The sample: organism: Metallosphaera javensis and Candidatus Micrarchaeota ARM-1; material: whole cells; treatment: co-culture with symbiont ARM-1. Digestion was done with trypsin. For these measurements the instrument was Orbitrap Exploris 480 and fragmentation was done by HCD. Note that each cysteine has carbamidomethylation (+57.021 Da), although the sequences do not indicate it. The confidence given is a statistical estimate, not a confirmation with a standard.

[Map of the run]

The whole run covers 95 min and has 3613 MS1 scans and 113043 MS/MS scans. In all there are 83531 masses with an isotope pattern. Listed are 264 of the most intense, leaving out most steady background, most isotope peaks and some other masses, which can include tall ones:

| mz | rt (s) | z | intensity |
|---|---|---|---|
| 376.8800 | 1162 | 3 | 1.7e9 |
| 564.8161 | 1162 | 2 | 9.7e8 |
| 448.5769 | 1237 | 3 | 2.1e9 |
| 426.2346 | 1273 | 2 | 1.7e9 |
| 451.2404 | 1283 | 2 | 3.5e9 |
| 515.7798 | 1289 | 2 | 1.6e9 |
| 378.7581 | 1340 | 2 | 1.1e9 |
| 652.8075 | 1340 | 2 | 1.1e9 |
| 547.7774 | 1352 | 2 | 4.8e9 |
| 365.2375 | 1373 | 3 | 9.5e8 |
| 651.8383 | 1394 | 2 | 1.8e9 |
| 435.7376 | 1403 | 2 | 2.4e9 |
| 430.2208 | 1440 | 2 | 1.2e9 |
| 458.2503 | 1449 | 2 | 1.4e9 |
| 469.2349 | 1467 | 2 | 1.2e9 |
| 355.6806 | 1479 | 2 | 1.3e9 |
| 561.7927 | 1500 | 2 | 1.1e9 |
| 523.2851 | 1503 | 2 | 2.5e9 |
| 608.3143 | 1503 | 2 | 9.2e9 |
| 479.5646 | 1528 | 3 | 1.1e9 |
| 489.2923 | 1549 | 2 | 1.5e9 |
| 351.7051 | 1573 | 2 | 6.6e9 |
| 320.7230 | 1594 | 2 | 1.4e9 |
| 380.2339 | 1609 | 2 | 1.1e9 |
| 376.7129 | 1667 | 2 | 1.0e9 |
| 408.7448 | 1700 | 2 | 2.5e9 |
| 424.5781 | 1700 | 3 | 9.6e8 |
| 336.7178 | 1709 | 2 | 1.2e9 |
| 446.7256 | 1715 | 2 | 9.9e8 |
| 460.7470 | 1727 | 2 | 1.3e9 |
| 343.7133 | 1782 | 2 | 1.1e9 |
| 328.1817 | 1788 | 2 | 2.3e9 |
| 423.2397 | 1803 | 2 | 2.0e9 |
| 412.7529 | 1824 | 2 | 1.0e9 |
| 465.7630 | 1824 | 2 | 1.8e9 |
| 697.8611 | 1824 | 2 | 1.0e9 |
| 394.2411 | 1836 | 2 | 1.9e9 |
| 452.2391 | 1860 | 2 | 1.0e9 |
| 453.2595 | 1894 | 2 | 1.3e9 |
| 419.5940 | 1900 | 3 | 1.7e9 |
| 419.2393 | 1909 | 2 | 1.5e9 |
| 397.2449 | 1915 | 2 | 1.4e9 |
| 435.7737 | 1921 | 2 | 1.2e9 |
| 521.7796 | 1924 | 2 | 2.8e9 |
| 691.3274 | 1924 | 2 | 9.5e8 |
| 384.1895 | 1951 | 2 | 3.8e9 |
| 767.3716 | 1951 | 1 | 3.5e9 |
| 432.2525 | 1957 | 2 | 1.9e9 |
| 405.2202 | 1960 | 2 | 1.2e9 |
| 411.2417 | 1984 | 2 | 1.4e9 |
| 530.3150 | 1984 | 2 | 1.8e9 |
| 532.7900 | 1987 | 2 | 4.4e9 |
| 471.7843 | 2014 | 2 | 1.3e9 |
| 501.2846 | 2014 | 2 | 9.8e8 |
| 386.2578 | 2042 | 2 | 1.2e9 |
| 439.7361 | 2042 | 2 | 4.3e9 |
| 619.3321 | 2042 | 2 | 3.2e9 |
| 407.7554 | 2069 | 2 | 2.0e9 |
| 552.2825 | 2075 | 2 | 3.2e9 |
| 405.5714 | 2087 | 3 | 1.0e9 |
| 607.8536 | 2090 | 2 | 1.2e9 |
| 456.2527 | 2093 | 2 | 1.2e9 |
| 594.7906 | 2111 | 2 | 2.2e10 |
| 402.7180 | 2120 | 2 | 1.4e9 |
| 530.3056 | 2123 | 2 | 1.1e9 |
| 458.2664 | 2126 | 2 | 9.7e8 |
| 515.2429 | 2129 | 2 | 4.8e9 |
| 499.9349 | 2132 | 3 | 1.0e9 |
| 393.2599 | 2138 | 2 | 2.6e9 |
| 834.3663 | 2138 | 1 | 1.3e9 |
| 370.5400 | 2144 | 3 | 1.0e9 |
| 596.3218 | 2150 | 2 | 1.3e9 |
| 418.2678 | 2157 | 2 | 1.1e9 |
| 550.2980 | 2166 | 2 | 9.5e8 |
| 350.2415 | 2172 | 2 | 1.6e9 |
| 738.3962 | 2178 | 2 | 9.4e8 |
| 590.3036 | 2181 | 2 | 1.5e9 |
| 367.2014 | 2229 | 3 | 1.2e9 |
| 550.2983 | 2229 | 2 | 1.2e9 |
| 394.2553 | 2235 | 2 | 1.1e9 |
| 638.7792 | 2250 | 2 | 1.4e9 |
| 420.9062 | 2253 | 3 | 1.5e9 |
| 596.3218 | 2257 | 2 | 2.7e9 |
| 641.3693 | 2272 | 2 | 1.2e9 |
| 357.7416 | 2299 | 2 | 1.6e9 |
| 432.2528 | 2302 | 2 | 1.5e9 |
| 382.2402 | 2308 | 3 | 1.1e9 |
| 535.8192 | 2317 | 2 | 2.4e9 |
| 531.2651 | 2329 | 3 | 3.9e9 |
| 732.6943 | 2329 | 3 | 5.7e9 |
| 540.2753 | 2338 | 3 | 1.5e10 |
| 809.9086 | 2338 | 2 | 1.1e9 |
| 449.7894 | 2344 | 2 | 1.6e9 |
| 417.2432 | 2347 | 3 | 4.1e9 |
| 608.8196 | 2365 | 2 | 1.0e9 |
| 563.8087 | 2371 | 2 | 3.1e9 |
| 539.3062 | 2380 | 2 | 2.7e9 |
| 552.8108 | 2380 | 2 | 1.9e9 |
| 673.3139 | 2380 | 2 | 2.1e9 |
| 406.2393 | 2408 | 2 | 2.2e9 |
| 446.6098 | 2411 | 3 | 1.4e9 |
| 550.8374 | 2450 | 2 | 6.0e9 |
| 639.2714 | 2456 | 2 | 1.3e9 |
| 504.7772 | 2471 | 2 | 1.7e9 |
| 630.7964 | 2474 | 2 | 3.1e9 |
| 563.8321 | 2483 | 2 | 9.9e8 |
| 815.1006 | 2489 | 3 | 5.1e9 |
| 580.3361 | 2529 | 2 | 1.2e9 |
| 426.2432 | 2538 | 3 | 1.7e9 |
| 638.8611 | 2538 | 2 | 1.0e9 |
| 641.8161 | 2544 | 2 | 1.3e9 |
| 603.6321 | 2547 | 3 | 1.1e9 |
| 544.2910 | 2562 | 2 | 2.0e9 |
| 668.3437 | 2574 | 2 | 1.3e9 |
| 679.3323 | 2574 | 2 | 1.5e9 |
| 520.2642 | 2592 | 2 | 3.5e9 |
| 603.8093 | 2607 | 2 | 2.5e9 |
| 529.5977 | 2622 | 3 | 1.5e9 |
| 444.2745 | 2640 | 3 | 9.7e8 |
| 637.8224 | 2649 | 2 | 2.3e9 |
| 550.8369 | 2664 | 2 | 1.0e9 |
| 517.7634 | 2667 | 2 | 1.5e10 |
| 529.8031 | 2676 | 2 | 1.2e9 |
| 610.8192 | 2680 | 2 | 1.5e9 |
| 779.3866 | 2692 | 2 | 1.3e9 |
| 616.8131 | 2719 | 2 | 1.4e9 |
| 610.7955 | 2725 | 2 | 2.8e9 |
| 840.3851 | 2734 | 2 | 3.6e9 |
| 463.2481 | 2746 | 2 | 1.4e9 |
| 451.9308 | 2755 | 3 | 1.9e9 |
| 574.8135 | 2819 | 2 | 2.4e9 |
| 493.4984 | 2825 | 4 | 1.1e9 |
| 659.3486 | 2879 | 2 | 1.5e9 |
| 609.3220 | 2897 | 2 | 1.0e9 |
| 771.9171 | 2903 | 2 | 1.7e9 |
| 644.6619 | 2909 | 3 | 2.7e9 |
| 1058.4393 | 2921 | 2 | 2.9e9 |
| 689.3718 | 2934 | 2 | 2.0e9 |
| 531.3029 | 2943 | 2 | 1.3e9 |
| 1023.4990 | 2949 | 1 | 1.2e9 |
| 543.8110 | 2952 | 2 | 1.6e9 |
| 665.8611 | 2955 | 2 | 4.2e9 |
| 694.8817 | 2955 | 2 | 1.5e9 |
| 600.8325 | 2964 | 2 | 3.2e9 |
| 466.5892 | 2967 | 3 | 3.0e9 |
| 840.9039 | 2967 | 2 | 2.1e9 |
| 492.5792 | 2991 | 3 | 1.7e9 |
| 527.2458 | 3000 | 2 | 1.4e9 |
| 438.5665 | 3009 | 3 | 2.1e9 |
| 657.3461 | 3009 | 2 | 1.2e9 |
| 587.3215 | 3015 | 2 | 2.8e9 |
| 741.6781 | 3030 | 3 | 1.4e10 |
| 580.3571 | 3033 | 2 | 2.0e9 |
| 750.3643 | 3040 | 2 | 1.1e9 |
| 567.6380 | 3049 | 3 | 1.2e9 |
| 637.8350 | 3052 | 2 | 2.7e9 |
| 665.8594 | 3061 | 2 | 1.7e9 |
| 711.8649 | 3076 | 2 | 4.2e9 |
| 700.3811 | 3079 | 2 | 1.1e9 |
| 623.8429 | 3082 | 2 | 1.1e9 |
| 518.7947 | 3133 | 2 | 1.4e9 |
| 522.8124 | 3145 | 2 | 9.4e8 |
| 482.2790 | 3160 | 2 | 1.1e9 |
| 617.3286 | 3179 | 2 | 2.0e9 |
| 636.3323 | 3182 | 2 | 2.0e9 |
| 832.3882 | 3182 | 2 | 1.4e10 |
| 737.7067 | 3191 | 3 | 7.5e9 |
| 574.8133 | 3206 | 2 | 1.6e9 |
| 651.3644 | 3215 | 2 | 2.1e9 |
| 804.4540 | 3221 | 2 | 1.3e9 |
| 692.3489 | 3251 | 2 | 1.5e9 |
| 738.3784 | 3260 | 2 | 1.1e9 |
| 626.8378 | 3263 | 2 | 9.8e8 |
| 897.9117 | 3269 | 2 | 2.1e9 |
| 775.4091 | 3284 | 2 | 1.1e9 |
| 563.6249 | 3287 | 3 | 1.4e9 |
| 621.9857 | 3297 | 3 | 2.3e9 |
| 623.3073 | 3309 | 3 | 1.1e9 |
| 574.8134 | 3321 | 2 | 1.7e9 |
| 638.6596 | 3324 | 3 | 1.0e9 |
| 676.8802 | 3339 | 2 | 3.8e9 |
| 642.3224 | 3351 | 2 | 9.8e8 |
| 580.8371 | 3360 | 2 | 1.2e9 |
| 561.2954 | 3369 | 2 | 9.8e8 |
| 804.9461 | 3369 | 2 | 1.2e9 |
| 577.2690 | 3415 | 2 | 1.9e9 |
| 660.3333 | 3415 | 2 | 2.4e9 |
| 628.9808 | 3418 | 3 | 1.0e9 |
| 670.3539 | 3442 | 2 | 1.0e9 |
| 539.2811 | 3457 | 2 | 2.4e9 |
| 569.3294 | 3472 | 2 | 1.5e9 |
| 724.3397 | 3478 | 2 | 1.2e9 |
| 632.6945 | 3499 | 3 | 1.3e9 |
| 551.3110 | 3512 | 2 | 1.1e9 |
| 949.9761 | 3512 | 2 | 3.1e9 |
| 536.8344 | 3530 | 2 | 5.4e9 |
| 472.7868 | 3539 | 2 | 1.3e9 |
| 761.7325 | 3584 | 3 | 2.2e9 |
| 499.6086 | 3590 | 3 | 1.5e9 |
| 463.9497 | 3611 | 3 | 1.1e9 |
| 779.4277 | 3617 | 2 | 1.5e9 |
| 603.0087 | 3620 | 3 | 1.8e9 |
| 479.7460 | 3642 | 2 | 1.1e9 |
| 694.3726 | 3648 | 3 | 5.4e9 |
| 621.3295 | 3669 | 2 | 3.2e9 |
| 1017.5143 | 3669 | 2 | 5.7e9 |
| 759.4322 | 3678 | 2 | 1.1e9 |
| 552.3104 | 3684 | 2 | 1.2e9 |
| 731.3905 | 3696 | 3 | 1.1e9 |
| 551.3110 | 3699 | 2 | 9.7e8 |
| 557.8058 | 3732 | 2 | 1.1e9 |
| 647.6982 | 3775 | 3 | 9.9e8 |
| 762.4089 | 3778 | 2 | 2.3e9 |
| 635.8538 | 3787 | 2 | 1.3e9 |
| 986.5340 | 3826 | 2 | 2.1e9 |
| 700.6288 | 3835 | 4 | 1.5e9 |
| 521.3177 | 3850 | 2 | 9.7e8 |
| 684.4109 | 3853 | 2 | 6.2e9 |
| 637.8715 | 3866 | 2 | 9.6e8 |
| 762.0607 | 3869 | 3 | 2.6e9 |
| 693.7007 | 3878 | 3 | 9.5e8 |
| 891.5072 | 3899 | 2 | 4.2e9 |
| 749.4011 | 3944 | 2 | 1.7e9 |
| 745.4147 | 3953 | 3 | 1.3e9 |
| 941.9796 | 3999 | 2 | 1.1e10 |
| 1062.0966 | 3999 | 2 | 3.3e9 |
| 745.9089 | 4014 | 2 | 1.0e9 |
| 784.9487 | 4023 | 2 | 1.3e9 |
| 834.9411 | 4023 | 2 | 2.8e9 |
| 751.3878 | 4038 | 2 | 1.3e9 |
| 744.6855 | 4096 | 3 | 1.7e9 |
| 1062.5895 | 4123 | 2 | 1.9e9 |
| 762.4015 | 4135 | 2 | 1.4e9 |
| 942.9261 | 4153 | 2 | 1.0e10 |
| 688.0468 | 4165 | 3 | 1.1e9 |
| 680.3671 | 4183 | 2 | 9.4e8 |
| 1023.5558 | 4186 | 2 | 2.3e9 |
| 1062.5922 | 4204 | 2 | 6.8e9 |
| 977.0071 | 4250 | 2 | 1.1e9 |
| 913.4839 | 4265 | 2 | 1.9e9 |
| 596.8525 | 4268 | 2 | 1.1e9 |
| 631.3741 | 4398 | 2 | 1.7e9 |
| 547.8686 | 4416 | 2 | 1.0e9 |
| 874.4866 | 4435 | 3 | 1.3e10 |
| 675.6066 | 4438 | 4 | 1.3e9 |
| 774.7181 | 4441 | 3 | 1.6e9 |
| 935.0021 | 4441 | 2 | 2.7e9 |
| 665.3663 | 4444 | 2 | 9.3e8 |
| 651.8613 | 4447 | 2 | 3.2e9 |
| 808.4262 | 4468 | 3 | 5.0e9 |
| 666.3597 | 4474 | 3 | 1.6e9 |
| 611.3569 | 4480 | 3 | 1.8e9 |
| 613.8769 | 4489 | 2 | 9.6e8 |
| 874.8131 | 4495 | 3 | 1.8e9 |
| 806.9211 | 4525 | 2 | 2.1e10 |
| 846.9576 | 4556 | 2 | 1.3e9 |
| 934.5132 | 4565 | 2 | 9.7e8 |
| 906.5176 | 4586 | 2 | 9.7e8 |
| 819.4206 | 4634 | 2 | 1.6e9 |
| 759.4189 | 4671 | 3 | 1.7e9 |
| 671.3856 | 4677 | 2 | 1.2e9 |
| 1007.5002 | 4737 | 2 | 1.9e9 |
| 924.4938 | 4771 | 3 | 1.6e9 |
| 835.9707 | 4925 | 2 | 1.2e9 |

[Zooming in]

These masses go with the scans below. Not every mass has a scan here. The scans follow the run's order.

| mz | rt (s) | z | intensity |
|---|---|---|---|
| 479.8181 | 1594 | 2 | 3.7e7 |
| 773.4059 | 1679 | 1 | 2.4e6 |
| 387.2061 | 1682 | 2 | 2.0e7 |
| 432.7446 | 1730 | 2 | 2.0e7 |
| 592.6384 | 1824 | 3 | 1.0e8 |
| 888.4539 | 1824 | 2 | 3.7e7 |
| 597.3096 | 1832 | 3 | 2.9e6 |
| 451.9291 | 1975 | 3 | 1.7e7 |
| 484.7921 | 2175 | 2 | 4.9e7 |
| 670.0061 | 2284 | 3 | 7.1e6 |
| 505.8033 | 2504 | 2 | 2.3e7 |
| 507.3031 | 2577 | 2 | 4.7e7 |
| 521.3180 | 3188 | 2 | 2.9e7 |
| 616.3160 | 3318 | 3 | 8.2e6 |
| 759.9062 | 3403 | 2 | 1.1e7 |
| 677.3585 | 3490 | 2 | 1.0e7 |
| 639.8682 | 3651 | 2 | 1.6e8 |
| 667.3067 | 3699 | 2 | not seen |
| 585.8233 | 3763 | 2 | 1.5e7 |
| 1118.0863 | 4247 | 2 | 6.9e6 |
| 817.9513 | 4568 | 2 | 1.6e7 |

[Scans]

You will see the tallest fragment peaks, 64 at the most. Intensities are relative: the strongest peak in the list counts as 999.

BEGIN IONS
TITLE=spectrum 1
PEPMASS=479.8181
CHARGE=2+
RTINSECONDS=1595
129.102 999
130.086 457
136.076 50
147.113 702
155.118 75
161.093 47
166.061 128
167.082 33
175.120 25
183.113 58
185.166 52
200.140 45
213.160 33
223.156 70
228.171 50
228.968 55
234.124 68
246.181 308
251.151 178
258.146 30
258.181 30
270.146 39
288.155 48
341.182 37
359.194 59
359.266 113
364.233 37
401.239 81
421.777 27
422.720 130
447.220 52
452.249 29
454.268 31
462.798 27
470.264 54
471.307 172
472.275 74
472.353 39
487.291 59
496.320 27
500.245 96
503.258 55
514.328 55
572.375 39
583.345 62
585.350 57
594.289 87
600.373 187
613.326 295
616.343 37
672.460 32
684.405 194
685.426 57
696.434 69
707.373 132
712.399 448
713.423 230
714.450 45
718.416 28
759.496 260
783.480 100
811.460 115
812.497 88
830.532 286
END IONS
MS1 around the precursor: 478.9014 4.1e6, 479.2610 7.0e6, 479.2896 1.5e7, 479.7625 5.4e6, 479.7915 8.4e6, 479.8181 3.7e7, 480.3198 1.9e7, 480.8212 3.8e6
Peaks accounted for: 147.113 is y_1, 246.181 is y_2, 359.266 is y_3, 472.353 is y_4, 672.460 is y_6, 759.496 is y_7, 830.532 is y_8, 200.140 is b_2, 487.291 is b_5, 600.373 is b_6, 129.102 is y_1-H2O, 130.086 is y_1-NH3, 228.171 is y_2-H2O, 183.113 is b_2-NH3, 270.146 is b_3-NH3, 470.264 is b_5-NH3, 583.345 is b_6-NH3, 696.434 is b_7-NH3, 572.375 is a_6, 471.307 is precursor-NH3^2, 288.155 is internal-SSL, 359.194 is internal-ASSL, 401.239 is internal-SSLI
Best match: KASSLILVK
Match confidence: 80%
Other candidates: KASSIILVK (20%)

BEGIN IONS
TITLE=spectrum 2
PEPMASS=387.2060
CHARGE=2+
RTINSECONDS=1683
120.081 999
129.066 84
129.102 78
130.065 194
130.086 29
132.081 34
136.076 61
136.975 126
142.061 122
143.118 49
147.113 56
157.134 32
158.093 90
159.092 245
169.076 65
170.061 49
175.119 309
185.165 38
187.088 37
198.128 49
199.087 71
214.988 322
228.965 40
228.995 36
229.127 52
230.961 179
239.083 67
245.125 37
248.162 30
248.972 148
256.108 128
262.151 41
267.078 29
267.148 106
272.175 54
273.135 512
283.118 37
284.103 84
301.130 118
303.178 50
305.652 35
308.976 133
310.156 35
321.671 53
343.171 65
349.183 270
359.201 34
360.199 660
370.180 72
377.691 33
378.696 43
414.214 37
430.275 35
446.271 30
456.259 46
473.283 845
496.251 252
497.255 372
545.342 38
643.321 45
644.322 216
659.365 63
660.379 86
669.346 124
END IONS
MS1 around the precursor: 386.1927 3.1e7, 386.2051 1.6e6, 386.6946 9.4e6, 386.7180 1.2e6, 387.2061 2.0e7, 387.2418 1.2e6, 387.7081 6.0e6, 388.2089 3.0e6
Peaks accounted for: 175.119 is y_1, 303.178 is y_3, 360.199 is y_4, 473.283 is y_5, 659.365 is y_6, 301.130 is b_2, 414.214 is b_3, 158.093 is y_1-NH3, 229.127 is y_2-NH3, 343.171 is y_4-NH3, 456.259 is y_5-NH3, 321.671 is y_6-NH3^2, 283.118 is b_2-H2O, 284.103 is b_2-NH3, 273.135 is a_2, 378.696 is precursor-NH3^2, 159.092 is immonium W
Best match: NWLGGAR
Match confidence: 85%

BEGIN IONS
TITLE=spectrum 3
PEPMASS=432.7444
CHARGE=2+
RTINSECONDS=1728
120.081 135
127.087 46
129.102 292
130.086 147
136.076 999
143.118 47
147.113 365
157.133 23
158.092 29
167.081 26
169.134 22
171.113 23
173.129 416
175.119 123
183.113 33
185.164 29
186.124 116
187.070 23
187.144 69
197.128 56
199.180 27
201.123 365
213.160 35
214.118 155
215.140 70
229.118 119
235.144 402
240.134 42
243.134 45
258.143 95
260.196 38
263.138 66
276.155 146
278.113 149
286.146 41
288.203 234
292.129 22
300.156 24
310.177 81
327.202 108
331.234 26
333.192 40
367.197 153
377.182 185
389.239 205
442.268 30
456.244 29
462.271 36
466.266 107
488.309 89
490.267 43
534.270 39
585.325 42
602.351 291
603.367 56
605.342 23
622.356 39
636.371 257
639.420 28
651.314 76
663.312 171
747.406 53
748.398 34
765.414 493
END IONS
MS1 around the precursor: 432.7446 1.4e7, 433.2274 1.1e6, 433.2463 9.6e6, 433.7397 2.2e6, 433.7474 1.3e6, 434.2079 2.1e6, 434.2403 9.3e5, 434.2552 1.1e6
Peaks accounted for: 147.113 is y_1, 276.155 is y_2, 389.239 is y_3, 488.309 is y_4, 602.351 is y_5, 765.414 is y_6, 263.138 is b_2, 377.182 is b_3, 129.102 is y_1-H2O, 130.086 is y_1-NH3, 258.143 is y_2-H2O, 585.325 is y_5-NH3, 747.406 is y_6-H2O, 235.144 is a_2, 185.164 is internal-VL-CO, 186.124 is internal-NV-CO, 213.160 is internal-VL, 214.118 is internal-NV, 215.140 is internal-LE-CO, 243.134 is internal-LE, 278.113 is internal-YN, 327.202 is internal-NVL, 456.244 is internal-NVLE, 490.267 is internal-YNVL, 136.076 is immonium Y
Best match: VYNVLEK
Match confidence: 99%

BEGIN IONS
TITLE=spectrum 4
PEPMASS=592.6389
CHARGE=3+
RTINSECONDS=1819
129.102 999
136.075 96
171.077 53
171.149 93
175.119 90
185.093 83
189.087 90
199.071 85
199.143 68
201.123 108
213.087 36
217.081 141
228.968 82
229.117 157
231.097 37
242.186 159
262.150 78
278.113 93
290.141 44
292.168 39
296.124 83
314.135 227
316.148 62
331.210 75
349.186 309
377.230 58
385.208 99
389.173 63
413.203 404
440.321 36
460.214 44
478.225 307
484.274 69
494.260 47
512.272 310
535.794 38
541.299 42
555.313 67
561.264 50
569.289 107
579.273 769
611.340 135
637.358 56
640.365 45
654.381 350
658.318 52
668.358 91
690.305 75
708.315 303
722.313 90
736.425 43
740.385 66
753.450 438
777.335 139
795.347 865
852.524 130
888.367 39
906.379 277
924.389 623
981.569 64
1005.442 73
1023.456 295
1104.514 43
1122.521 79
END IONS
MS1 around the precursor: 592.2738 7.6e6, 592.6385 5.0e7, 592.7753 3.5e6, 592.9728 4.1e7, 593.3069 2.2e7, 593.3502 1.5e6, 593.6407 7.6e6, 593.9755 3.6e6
Peaks accounted for: 175.119 is y_1, 262.150 is y_2, 349.186 is y_3, 478.225 is y_4, 579.273 is y_5, 290.141 is y_5^2, 708.315 is y_6, 795.347 is y_7, 924.389 is y_8, 1023.456 is y_9, 1122.521 is y_10, 242.186 is b_2, 555.313 is b_5, 654.381 is b_6, 753.450 is b_7, 377.230 is b_7^2, 852.524 is b_8, 981.569 is b_9, 460.214 is y_4-H2O, 561.264 is y_5-H2O, 690.305 is y_6-H2O, 777.335 is y_7-H2O, 389.173 is y_7-H2O^2, 906.379 is y_8-H2O, 1005.442 is y_9-H2O, 1104.514 is y_10-H2O, 637.358 is b_6-NH3, 736.425 is b_7-NH3, 171.149 is internal-VV-CO, 185.093 is internal-PS, 189.087 is internal-SE-CO, 199.071 is internal-SE-H2O, 199.143 is internal-VV, 201.123 is internal-EV-CO, 213.087 is internal-ET-H2O, 217.081 is internal-SE, 229.117 is internal-EV, 231.097 is internal-ET, 296.124 is internal-PSE-H2O, 314.135 is internal-PSE, 316.148 is internal-SEV, 413.203 is internal-PSEV, 512.272 is internal-PSEVV, 611.340 is internal-PSEVVV
Best match: LKPSEVVVESETESSR
Match confidence: 99%

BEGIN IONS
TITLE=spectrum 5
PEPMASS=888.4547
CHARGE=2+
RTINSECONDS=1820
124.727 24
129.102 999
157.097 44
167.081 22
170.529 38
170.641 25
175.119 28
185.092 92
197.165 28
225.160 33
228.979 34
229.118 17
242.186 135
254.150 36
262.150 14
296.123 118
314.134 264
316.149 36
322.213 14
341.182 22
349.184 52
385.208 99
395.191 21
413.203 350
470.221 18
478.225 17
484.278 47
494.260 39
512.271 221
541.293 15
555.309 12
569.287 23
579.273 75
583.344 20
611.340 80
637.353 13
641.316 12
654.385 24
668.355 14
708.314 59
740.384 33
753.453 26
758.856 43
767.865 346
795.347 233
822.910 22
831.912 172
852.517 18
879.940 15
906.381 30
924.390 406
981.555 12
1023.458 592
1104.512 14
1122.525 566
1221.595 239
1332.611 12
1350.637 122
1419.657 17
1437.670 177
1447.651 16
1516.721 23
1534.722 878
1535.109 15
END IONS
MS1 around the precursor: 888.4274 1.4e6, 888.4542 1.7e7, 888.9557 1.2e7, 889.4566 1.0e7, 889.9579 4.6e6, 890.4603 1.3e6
The same neutral mass as scan 4, at another charge and at about the same time. Recurring here: scan 4's y_3, y_4, y_5, y_6, y_7, y_8, y_9 and y_10.
Peaks accounted for: 175.119 is y_1, 262.150 is y_2, 349.184 is y_3, 478.225 is y_4, 579.273 is y_5, 708.314 is y_6, 795.347 is y_7, 924.390 is y_8, 1023.458 is y_9, 1122.525 is y_10, 1221.595 is y_11, 1350.637 is y_12, 1437.670 is y_13, 1534.722 is y_14, 767.865 is y_14^2, 831.912 is y_15^2, 242.186 is b_2, 555.309 is b_5, 654.385 is b_6, 753.453 is b_7, 852.517 is b_8, 981.555 is b_9, 906.381 is y_8-H2O, 1104.512 is y_10-H2O, 1419.657 is y_13-H2O, 1516.721 is y_14-H2O, 758.856 is y_14-H2O^2, 822.910 is y_15-H2O^2, 225.160 is b_2-NH3, 322.213 is b_3-NH3, 637.353 is b_6-NH3, 879.940 is precursor-NH3^2, 157.097 is internal-PS-CO, 167.081 is internal-PS-H2O, 185.092 is internal-PS, 229.118 is internal-EV, 296.123 is internal-PSE-H2O, 314.134 is internal-PSE, 316.149 is internal-SEV, 413.203 is internal-PSEV, 512.271 is internal-PSEVV, 611.340 is internal-PSEVVV
Best match: LKPSEVVVESETESSR
Match confidence: 99%

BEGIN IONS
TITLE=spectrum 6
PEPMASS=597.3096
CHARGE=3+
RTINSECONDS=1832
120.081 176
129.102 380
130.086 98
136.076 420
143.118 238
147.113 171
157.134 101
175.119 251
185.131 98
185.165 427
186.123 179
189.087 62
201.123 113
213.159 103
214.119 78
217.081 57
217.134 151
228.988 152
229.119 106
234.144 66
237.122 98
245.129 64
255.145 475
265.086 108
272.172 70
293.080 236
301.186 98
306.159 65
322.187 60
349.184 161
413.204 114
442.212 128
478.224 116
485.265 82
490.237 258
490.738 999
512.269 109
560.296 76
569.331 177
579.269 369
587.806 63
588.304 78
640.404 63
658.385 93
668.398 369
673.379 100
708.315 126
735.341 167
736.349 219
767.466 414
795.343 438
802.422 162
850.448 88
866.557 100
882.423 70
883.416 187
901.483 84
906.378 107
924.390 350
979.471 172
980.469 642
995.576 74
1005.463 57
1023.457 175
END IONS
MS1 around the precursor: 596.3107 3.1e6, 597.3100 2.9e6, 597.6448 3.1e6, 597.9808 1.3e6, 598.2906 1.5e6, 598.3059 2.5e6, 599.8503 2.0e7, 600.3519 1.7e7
Against scan 4, the neutral mass is about 14.01 Da heavier. The peaks in common include that scan's y_1, y_3, y_4, y_5, y_6, y_7, y_8 and y_9. Shifted by that mass: that scan's b_5 to 569.331, b_6 to 668.398, b_7 to 767.466, b_9 to 995.576.
Peaks accounted for: 175.119 is y_1, 349.184 is y_3, 478.224 is y_4, 579.269 is y_5, 708.315 is y_6, 795.343 is y_7, 924.390 is y_8, 1023.457 is y_9, 569.331 is b_5, 668.398 is b_6, 767.466 is b_7, 995.576 is b_9, 906.378 is y_8-H2O, 640.404 is a_6, 413.204 is internal-PSEV, 512.269 is internal-PSEVV
Best match: LK[+14.0157]PSEVVVESETESSR
Match confidence: 65%
Other candidates: LKPSE[+14.0157]VVVESETESSR (20%)

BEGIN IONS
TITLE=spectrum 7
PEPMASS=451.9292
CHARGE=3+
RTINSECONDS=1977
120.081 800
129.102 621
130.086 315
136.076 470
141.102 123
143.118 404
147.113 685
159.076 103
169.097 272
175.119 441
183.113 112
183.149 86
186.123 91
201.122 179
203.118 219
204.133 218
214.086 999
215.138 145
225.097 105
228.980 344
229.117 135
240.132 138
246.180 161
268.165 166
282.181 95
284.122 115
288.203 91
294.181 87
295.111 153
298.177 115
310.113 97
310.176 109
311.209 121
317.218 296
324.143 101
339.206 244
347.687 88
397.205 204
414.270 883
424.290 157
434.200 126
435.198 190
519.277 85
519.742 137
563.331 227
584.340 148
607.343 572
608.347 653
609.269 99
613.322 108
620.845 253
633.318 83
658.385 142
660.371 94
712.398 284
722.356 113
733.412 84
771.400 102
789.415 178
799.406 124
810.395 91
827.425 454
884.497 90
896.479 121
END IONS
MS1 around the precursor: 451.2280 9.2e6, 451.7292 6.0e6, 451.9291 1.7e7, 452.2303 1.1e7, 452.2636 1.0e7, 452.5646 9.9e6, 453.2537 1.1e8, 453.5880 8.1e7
Peaks accounted for: 147.113 is y_1, 246.180 is y_2, 317.218 is y_3, 414.270 is y_4, 884.497 is y_8, 563.331 is y_10^2, 620.845 is y_11^2, 229.117 is b_2, 584.340 is b_5, 519.277 is b_9^2, 129.102 is y_1-H2O, 130.086 is y_1-NH3, 310.176 is b_3-H2O, 201.122 is a_2, 268.165 is internal-PAV, 284.122 is internal-DPA
Best match: IDVK[+14.0157]NLQDPAVK
Match confidence: 80%

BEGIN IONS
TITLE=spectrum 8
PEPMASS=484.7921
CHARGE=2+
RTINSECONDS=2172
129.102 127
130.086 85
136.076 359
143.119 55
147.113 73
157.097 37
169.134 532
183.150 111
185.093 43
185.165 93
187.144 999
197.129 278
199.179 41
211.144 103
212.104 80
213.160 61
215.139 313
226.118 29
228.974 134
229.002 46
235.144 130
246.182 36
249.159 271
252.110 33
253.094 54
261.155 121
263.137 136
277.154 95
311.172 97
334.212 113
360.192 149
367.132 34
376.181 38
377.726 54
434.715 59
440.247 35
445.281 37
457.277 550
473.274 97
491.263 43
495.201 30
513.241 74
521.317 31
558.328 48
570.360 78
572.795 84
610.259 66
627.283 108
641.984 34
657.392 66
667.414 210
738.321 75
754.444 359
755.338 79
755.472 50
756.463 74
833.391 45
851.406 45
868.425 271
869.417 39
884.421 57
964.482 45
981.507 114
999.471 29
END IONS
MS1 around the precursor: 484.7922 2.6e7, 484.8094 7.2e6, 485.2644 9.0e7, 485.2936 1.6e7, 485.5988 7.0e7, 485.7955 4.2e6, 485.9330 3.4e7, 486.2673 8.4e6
Peaks accounted for: 147.113 is y_1, 246.182 is y_2, 457.277 is y_4, 570.360 is y_5, 667.414 is y_6, 334.212 is y_6^2, 754.444 is y_7, 377.726 is y_7^2, 215.139 is b_2, 129.102 is y_1-H2O, 130.086 is y_1-NH3, 440.247 is y_4-NH3, 197.129 is b_2-H2O, 187.144 is a_2, 157.097 is internal-SP-CO, 183.150 is internal-PL-CO, 185.093 is internal-SP, 211.144 is internal-PL, 212.104 is internal-PN, 311.172 is internal-PNV
Best match: TLSPLPNVK
Match confidence: 95%

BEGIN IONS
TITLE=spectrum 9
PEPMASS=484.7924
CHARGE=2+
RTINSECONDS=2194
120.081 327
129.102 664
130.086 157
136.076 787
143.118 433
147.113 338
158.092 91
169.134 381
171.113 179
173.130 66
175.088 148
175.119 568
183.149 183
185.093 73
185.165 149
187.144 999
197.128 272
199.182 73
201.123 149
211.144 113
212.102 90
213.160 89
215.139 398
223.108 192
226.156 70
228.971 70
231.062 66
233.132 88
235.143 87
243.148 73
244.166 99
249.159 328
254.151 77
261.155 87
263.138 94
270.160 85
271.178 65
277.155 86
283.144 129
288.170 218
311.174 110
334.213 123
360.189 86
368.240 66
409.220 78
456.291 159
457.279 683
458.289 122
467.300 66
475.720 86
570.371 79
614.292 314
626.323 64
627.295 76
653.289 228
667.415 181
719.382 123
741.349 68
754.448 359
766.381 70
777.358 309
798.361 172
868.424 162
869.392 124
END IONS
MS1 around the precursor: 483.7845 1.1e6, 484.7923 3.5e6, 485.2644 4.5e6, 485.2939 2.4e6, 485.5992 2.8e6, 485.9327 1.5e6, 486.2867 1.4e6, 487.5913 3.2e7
The same precursor as scan 8 and at about the same time. Shared peaks include that scan's b_2, y_1, y_4, y_5, y_6, y_6^2 and y_7.
Peaks accounted for: 147.113 is y_1, 457.279 is y_4, 570.371 is y_5, 667.415 is y_6, 334.213 is y_6^2, 754.448 is y_7, 215.139 is b_2, 129.102 is y_1-H2O, 130.086 is y_1-NH3, 197.128 is b_2-H2O, 187.144 is a_2, 311.174 is internal-PNV
Best match: TLSPLPNVK
Match confidence: 90%

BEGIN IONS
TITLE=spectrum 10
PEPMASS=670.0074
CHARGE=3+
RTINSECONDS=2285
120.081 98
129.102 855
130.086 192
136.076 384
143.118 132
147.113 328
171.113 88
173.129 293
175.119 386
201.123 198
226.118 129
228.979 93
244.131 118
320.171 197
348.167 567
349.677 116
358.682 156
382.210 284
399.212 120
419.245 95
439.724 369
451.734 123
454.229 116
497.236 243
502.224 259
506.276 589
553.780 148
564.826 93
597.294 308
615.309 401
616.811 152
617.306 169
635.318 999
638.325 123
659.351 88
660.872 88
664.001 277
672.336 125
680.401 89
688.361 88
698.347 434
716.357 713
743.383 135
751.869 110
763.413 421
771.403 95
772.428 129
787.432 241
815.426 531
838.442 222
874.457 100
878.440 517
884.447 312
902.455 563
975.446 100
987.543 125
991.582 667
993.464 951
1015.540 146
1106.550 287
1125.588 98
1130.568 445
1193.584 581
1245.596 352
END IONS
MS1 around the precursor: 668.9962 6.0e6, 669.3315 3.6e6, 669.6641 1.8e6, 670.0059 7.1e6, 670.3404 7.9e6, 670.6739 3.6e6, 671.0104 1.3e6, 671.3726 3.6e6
Peaks accounted for: none
Best match: not identified

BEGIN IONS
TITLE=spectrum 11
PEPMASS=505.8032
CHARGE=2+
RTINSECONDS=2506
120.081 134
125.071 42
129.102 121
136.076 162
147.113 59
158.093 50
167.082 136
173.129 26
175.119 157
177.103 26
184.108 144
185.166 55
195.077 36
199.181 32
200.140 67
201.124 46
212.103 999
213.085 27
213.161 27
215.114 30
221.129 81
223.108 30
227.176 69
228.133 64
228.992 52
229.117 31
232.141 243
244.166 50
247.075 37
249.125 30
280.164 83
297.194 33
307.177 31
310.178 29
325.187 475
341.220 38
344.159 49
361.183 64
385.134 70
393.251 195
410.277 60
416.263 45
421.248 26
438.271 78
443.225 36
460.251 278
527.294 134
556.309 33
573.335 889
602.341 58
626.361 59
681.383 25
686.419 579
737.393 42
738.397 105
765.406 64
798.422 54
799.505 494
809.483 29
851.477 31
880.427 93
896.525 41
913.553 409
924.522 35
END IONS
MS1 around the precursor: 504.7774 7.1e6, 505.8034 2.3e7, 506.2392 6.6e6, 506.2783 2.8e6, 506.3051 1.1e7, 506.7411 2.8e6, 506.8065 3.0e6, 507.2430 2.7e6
Peaks accounted for: 175.119 is y_1, 232.141 is y_2, 361.183 is y_3, 460.251 is y_4, 573.335 is y_5, 686.419 is y_6, 799.505 is y_7, 913.553 is y_8, 212.103 is b_2, 325.187 is b_3, 438.271 is b_4, 158.093 is y_1-NH3, 215.114 is y_2-NH3, 344.159 is y_3-NH3, 443.225 is y_4-NH3, 556.309 is y_5-NH3, 896.525 is y_8-NH3, 195.077 is b_2-NH3, 307.177 is b_3-H2O, 421.248 is b_4-NH3, 184.108 is a_2, 297.194 is a_3, 410.277 is a_4, 185.166 is internal-IV-CO, 199.181 is internal-LI-CO, 200.140 is internal-NL-CO, 201.124 is internal-VE-CO, 213.161 is internal-IV, 227.176 is internal-LI, 228.133 is internal-NL, 229.117 is internal-VE, 341.220 is internal-NLI
Best match: PNLIIVEGR
Match confidence: 99%

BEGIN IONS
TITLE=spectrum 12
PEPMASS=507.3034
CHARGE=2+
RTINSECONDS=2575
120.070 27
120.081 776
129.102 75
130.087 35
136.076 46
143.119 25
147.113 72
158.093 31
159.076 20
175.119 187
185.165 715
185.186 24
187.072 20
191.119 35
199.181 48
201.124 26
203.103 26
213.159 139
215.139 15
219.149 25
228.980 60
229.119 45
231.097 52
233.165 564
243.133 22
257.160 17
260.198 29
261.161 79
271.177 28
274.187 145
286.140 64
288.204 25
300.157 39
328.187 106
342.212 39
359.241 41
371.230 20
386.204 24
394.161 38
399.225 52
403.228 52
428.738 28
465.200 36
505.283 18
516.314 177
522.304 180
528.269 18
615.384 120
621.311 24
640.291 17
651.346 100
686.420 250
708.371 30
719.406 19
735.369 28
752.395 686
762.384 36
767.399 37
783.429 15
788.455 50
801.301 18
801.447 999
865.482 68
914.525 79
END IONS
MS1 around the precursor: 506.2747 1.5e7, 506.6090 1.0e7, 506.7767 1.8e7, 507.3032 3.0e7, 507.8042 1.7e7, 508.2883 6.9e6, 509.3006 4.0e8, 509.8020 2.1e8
Peaks accounted for: 175.119 is y_1, 274.187 is y_2, 403.228 is y_3, 516.314 is y_4, 615.384 is y_5, 686.420 is y_6, 801.447 is y_7, 914.525 is y_8, 213.159 is b_2, 328.187 is b_3, 399.225 is b_4, 158.093 is y_1-NH3, 257.160 is y_2-NH3, 386.204 is y_3-NH3, 783.429 is y_7-H2O, 185.165 is a_2, 371.230 is a_4, 159.076 is internal-DA-CO, 187.072 is internal-DA, 201.124 is internal-ID-CO, 215.139 is internal-IE-CO, 229.119 is internal-ID, 243.133 is internal-IE, 286.140 is internal-DAV, 300.157 is internal-IDA
Best match: VIDAVIEVR
Match confidence: 99%

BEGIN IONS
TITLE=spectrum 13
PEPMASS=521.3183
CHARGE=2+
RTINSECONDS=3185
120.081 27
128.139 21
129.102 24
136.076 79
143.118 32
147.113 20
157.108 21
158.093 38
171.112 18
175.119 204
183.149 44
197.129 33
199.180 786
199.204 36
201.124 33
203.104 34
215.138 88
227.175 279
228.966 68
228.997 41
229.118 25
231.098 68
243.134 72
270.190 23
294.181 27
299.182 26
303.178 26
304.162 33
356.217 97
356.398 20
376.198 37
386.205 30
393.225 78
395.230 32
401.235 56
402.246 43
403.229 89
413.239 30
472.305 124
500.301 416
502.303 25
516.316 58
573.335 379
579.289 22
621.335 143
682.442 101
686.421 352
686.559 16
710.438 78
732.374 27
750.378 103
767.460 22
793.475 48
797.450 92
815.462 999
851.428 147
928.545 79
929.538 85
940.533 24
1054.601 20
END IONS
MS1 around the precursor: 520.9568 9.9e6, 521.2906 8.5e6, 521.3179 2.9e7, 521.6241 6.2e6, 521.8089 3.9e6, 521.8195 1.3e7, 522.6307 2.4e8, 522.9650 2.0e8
Peaks accounted for: 175.119 is y_1, 304.162 is y_2, 403.229 is y_3, 516.316 is y_4, 573.335 is y_5, 686.421 is y_6, 815.462 is y_7, 928.545 is y_8, 227.175 is b_2, 356.217 is b_3, 157.108 is y_1-H2O, 158.093 is y_1-NH3, 386.205 is y_3-NH3, 797.450 is y_7-H2O, 199.180 is a_2, 143.118 is internal-LG-CO, 171.112 is internal-LG, 201.124 is internal-VE-CO, 215.138 is internal-IE-CO, 229.118 is internal-VE, 243.134 is internal-IE, 413.239 is internal-IELG
Best match: LIELGLVER
Match confidence: 99%

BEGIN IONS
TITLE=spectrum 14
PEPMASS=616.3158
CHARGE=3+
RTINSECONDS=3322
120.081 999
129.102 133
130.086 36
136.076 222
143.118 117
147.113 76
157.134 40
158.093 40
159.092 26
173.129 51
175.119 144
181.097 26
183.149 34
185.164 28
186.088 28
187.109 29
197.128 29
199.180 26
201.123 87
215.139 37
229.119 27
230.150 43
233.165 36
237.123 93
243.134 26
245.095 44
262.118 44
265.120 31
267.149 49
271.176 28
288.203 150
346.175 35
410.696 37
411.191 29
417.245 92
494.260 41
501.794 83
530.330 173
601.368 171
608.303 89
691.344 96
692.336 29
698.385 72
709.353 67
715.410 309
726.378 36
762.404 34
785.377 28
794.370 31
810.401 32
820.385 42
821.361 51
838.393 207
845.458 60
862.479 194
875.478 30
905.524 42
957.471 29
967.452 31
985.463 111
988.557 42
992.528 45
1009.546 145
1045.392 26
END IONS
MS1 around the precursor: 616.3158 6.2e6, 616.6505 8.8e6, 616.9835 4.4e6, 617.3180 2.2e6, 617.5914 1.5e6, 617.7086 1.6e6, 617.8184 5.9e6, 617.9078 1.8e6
Peaks accounted for: 175.119 is y_1, 288.203 is y_2, 417.245 is y_3, 530.330 is y_4, 601.368 is y_5, 715.410 is y_6, 862.479 is y_7, 1009.546 is y_8, 230.150 is b_2, 494.260 is b_4, 608.303 is b_5, 709.353 is b_6, 838.393 is b_7, 985.463 is b_8, 158.093 is y_1-NH3, 271.176 is y_2-NH3, 698.385 is y_6-NH3, 845.458 is y_7-NH3, 992.528 is y_8-NH3, 691.344 is b_6-H2O, 346.175 is b_6-H2O^2, 820.385 is b_7-H2O, 821.361 is b_7-NH3, 410.696 is b_7-H2O^2, 411.191 is b_7-NH3^2, 967.452 is b_8-H2O, 810.401 is a_7, 957.471 is a_8, 186.088 is internal-NA, 215.139 is internal-LE-CO, 237.123 is internal-TY-CO, 243.134 is internal-LE, 262.118 is internal-FN, 265.120 is internal-TY, 120.081 is immonium F, 136.076 is immonium Y
Best match: SK[+14.0157]TYNTEFFNALELR
Match confidence: 85%

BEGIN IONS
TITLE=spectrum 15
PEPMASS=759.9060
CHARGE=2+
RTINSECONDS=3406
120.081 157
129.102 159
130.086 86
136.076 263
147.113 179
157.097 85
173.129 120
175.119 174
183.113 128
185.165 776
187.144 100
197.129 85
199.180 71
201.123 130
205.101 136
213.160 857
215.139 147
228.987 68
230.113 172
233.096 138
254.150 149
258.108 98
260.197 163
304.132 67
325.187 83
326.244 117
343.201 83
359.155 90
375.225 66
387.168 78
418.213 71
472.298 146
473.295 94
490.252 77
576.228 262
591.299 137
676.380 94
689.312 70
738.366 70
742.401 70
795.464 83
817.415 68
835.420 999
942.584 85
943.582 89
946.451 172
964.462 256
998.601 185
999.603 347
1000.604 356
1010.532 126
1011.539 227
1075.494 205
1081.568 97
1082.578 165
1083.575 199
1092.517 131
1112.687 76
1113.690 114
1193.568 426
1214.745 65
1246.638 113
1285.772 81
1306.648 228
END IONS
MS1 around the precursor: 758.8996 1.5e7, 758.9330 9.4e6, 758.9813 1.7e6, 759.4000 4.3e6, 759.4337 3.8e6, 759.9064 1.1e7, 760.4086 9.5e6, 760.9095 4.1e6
Peaks accounted for: 147.113 is y_1, 260.197 is y_2, 375.225 is y_3, 490.252 is y_4, 591.299 is y_5, 738.366 is y_6, 835.420 is y_7, 418.213 is y_7^2, 964.462 is y_8, 1092.517 is y_9, 1193.568 is y_10, 1306.648 is y_11, 213.160 is b_2, 326.244 is b_3, 129.102 is y_1-H2O, 130.086 is y_1-NH3, 817.415 is y_7-H2O, 946.451 is y_8-H2O, 1075.494 is y_9-NH3, 185.165 is a_2, 187.144 is internal-LT-CO, 197.129 is internal-LT-H2O, 215.139 is internal-LT, 230.113 is internal-TQ, 258.108 is internal-QE, 359.155 is internal-TQE, 576.228 is internal-PFTDD, 689.312 is internal-PFTDDI, 120.081 is immonium F
Best match: VLLTQEPFTDDIK
Match confidence: 99%

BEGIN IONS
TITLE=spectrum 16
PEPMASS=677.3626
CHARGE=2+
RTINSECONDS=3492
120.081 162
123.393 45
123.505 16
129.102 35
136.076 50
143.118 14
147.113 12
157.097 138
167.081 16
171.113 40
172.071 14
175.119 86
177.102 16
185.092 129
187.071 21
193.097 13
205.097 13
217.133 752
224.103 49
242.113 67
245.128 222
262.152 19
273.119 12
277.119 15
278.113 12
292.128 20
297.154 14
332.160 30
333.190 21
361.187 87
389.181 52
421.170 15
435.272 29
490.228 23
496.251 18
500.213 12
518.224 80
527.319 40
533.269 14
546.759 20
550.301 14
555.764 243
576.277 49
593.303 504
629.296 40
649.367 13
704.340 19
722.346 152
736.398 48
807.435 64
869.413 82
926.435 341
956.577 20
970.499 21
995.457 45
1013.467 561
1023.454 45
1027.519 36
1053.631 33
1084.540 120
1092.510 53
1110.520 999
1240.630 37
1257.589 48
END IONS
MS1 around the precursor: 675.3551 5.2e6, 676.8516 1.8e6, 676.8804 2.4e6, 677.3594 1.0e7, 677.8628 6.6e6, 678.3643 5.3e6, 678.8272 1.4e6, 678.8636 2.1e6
Peaks accounted for: 175.119 is y_1, 435.272 is y_3, 550.301 is y_4, 649.367 is y_5, 736.398 is y_6, 807.435 is y_7, 970.499 is y_8, 1027.519 is y_9, 1084.540 is y_10, 1240.630 is y_12, 171.113 is b_2, 533.269 is y_4-NH3, 143.118 is a_2, 120.081 is immonium F, 136.076 is immonium Y
Best match: IGVGGYASVDFIR
Match confidence: 90%

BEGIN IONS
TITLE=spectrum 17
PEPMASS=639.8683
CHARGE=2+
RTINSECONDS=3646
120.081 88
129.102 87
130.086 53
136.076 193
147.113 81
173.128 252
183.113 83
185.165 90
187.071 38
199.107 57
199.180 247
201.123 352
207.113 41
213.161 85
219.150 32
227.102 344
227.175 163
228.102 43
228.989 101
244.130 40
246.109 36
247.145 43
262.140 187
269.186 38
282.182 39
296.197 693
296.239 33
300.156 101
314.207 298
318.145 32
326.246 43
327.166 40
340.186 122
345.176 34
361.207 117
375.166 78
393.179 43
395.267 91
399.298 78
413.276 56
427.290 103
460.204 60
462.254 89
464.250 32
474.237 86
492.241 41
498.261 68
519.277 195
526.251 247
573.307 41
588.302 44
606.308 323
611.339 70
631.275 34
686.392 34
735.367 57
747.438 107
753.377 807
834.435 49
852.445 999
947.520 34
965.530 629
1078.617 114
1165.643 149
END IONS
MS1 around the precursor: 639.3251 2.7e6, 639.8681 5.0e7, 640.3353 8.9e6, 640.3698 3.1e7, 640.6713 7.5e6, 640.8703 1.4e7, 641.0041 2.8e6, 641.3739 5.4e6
Peaks accounted for: 147.113 is y_1, 262.140 is y_2, 361.207 is y_3, 462.254 is y_4, 519.277 is y_5, 606.308 is y_6, 753.377 is y_7, 852.445 is y_8, 965.530 is y_9, 1078.617 is y_10, 1165.643 is y_11, 201.123 is b_2, 314.207 is b_3, 427.290 is b_4, 129.102 is y_1-H2O, 130.086 is y_1-NH3, 244.130 is y_2-H2O, 588.302 is y_6-H2O, 735.367 is y_7-H2O, 834.435 is y_8-H2O, 947.520 is y_9-H2O, 183.113 is b_2-H2O, 296.197 is b_3-H2O, 173.128 is a_2, 399.298 is a_4, 185.165 is internal-IV-CO, 199.180 is internal-II-CO, 213.161 is internal-IV, 219.150 is internal-VF-CO, 227.175 is internal-II, 246.109 is internal-SGT, 247.145 is internal-VF, 326.246 is internal-IIV, 345.176 is internal-SGTV, 393.179 is internal-FSGT, 413.276 is internal-SIIV, 120.081 is immonium F
Best match: LSIIVFSGTVDK
Match confidence: 99%

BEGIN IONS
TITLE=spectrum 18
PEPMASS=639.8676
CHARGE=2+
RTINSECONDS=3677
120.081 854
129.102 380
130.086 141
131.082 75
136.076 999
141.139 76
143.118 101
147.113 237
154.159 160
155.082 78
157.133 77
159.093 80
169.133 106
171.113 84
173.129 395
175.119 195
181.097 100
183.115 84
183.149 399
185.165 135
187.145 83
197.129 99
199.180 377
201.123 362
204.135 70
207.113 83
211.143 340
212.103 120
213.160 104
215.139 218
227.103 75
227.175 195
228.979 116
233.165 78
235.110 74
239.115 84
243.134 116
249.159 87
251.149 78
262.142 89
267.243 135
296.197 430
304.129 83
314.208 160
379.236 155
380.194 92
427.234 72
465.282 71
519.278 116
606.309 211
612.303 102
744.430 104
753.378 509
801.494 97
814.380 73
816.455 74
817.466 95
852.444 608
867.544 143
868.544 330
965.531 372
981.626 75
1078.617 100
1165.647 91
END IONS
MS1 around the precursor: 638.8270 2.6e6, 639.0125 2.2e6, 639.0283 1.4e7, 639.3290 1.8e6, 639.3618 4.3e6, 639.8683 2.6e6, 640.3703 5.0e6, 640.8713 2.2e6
Same precursor as scan 17. Recurring here: scan 17's y_2, y_5, y_6, y_7, y_8, y_9, y_10 and y_11.
Peaks accounted for: 147.113 is y_1, 262.142 is y_2, 519.278 is y_5, 606.309 is y_6, 753.378 is y_7, 852.444 is y_8, 965.531 is y_9, 1078.617 is y_10, 1165.647 is y_11, 201.123 is b_2, 314.208 is b_3, 129.102 is y_1-H2O, 130.086 is y_1-NH3, 183.115 is b_2-H2O, 296.197 is b_3-H2O, 173.129 is a_2, 185.165 is internal-IV-CO, 199.180 is internal-II-CO, 213.160 is internal-IV, 227.175 is internal-II, 120.081 is immonium F
Best match: LSIIVFSGTVDK
Match confidence: 99%

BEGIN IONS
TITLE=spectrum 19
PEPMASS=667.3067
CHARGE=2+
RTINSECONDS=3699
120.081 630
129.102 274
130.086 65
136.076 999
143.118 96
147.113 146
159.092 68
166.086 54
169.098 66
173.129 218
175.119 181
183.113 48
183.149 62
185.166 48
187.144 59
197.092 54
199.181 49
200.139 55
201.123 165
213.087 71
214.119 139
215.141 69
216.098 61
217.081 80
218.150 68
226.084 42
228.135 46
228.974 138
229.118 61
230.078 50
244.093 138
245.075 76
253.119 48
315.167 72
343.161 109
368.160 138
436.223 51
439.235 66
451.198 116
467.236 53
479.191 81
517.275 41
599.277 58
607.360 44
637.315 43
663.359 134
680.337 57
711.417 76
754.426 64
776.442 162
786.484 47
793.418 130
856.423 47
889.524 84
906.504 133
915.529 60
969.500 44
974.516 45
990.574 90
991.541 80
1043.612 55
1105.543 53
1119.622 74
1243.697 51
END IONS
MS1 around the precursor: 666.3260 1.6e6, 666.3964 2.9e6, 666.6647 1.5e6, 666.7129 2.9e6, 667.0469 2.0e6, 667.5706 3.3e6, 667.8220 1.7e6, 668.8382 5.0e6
Peaks accounted for: 175.119 is y_1, 607.360 is y_5, 754.426 is y_6, 974.516 is y_8, 245.075 is b_2, 217.081 is a_2, 368.160 is internal-GYF, 120.081 is immonium F, 136.076 is immonium Y
Best match: DEDGYFYIVGR
Match confidence: 75%
Another precursor seems to contribute: LSNLIINDYLR, 2+, precursor 667.38. Ions: 201.123 is b_2, 315.167 is b_3, 680.337 is y_5, 793.418 is y_6, 906.504 is y_7

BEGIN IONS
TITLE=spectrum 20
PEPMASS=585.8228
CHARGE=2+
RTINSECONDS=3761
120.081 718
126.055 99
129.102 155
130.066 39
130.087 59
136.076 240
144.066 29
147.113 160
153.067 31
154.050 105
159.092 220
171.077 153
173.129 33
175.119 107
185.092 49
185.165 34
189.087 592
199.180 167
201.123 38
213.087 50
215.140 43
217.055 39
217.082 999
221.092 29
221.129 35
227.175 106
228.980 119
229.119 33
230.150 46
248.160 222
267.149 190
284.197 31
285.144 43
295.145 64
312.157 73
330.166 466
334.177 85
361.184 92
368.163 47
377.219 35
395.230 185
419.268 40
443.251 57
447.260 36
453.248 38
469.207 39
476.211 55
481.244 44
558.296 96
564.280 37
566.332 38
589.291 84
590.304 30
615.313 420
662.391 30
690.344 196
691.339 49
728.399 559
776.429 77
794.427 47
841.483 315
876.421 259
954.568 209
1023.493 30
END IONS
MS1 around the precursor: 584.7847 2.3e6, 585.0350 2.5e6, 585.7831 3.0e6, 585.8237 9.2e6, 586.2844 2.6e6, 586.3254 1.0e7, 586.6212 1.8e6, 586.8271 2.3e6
Peaks accounted for: 147.113 is y_1, 248.160 is y_2, 395.230 is y_3, 558.296 is y_4, 615.313 is y_5, 728.399 is y_6, 841.483 is y_7, 954.568 is y_8, 217.082 is b_2, 330.166 is b_3, 443.251 is b_4, 129.102 is y_1-H2O, 130.087 is y_1-NH3, 230.150 is y_2-H2O, 377.219 is y_3-H2O, 312.157 is b_3-H2O, 189.087 is a_2, 199.180 is internal-LL-CO, 221.092 is internal-GY, 227.175 is internal-LL, 284.197 is internal-LLG, 334.177 is internal-LGY, 368.163 is internal-GYF, 447.260 is internal-LLGY, 469.207 is internal-GYFT, 481.244 is internal-LGYF, 120.081 is immonium F, 136.076 is immonium Y
Best match: SELLLGYFTK
Match confidence: 99%

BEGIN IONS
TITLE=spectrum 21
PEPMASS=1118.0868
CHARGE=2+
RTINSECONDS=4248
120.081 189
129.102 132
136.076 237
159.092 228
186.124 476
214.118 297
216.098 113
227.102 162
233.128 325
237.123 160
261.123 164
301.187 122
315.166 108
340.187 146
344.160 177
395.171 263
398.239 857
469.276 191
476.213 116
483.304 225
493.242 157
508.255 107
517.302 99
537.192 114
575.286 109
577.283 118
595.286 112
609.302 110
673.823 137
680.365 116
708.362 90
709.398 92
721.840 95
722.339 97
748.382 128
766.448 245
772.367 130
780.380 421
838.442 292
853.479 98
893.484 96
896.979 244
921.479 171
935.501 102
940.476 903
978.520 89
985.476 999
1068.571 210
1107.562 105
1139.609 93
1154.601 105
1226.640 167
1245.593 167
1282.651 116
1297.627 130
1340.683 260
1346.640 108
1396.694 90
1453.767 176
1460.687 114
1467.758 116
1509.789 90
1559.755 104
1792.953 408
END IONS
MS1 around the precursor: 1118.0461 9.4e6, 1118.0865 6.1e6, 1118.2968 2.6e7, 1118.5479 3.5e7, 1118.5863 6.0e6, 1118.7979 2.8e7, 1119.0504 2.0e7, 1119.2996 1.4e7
Peaks accounted for: 301.187 is y_3, 398.239 is y_4, 469.276 is y_5, 766.448 is y_8, 1154.601 is y_12, 1282.651 is y_13, 1509.789 is y_15, 227.102 is b_2, 129.102 is y_1-H2O, 186.124 is y_2-H2O, 395.171 is b_3-H2O, 508.255 is b_4-H2O, 595.286 is b_5-H2O, 935.501 is b_8-H2O, 315.166 is internal-SIN, 159.092 is immonium W
Best match: EPWLSINIQSSVDPTVAPPGK
Match confidence: 90%

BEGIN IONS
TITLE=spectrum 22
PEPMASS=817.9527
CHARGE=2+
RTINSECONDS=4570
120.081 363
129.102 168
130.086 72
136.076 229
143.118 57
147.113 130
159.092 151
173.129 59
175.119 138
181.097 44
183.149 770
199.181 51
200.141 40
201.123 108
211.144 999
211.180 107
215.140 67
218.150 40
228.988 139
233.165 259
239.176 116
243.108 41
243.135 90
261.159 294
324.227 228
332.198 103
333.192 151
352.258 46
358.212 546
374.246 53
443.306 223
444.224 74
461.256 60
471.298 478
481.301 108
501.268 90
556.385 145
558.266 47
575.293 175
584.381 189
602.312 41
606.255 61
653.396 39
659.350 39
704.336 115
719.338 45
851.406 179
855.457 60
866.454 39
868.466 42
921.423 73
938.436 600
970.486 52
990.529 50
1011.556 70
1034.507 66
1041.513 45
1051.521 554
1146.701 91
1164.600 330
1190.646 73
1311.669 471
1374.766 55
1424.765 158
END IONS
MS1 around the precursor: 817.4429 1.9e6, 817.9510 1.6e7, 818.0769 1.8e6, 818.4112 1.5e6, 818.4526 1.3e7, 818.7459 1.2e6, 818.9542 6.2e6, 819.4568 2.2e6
Peaks accounted for: 147.113 is y_1, 333.192 is y_2, 461.256 is y_3, 575.293 is y_4, 704.336 is y_5, 851.406 is y_6, 938.436 is y_7, 1051.521 is y_8, 1164.600 is y_9, 1311.669 is y_10, 1424.765 is y_11, 211.144 is b_2, 324.227 is b_3, 471.298 is b_4, 584.381 is b_5, 129.102 is y_1-H2O, 130.086 is y_1-NH3, 444.224 is y_3-NH3, 558.266 is y_4-NH3, 183.149 is a_2, 556.385 is a_5, 173.129 is internal-IS-CO, 201.123 is internal-IS, 233.165 is internal-IF-CO, 243.108 is internal-NQ, 261.159 is internal-IF, 358.212 is internal-PIF, 374.246 is internal-IFI, 120.081 is immonium F, 159.092 is immonium W
Best match: LPIFIISFENQWK
Match confidence: 99%

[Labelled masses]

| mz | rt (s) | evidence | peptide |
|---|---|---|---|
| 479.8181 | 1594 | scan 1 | KASSLILVK (I or L uncertain) |
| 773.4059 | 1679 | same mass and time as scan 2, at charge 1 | NWLGGAR |
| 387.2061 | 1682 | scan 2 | NWLGGAR |
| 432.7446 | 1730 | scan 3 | VYNVLEK |
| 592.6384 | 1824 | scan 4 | LKPSEVVVESETESSR |
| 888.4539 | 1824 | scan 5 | LKPSEVVVESETESSR |
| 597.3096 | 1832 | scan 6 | LK[+14.0157]PSEVVVESETESSR (site uncertain) |
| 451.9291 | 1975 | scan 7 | IDVK[+14.0157]NLQDPAVK (uncertain) |
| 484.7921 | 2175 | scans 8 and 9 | TLSPLPNVK |
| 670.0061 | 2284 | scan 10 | unassigned |
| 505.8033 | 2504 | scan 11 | PNLIIVEGR |
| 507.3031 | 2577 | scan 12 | VIDAVIEVR |
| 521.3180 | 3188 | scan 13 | LIELGLVER |
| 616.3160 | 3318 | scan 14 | SK[+14.0157]TYNTEFFNALELR |
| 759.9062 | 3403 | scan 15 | VLLTQEPFTDDIK |
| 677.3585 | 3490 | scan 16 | IGVGGYASVDFIR |
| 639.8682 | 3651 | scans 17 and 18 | LSIIVFSGTVDK |
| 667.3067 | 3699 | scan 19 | DEDGYFYIVGR (uncertain) |
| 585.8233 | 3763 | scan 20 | SELLLGYFTK |
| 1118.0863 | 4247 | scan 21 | EPWLSINIQSSVDPTVAPPGK |
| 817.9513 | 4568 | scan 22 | LPIFIISFENQWK |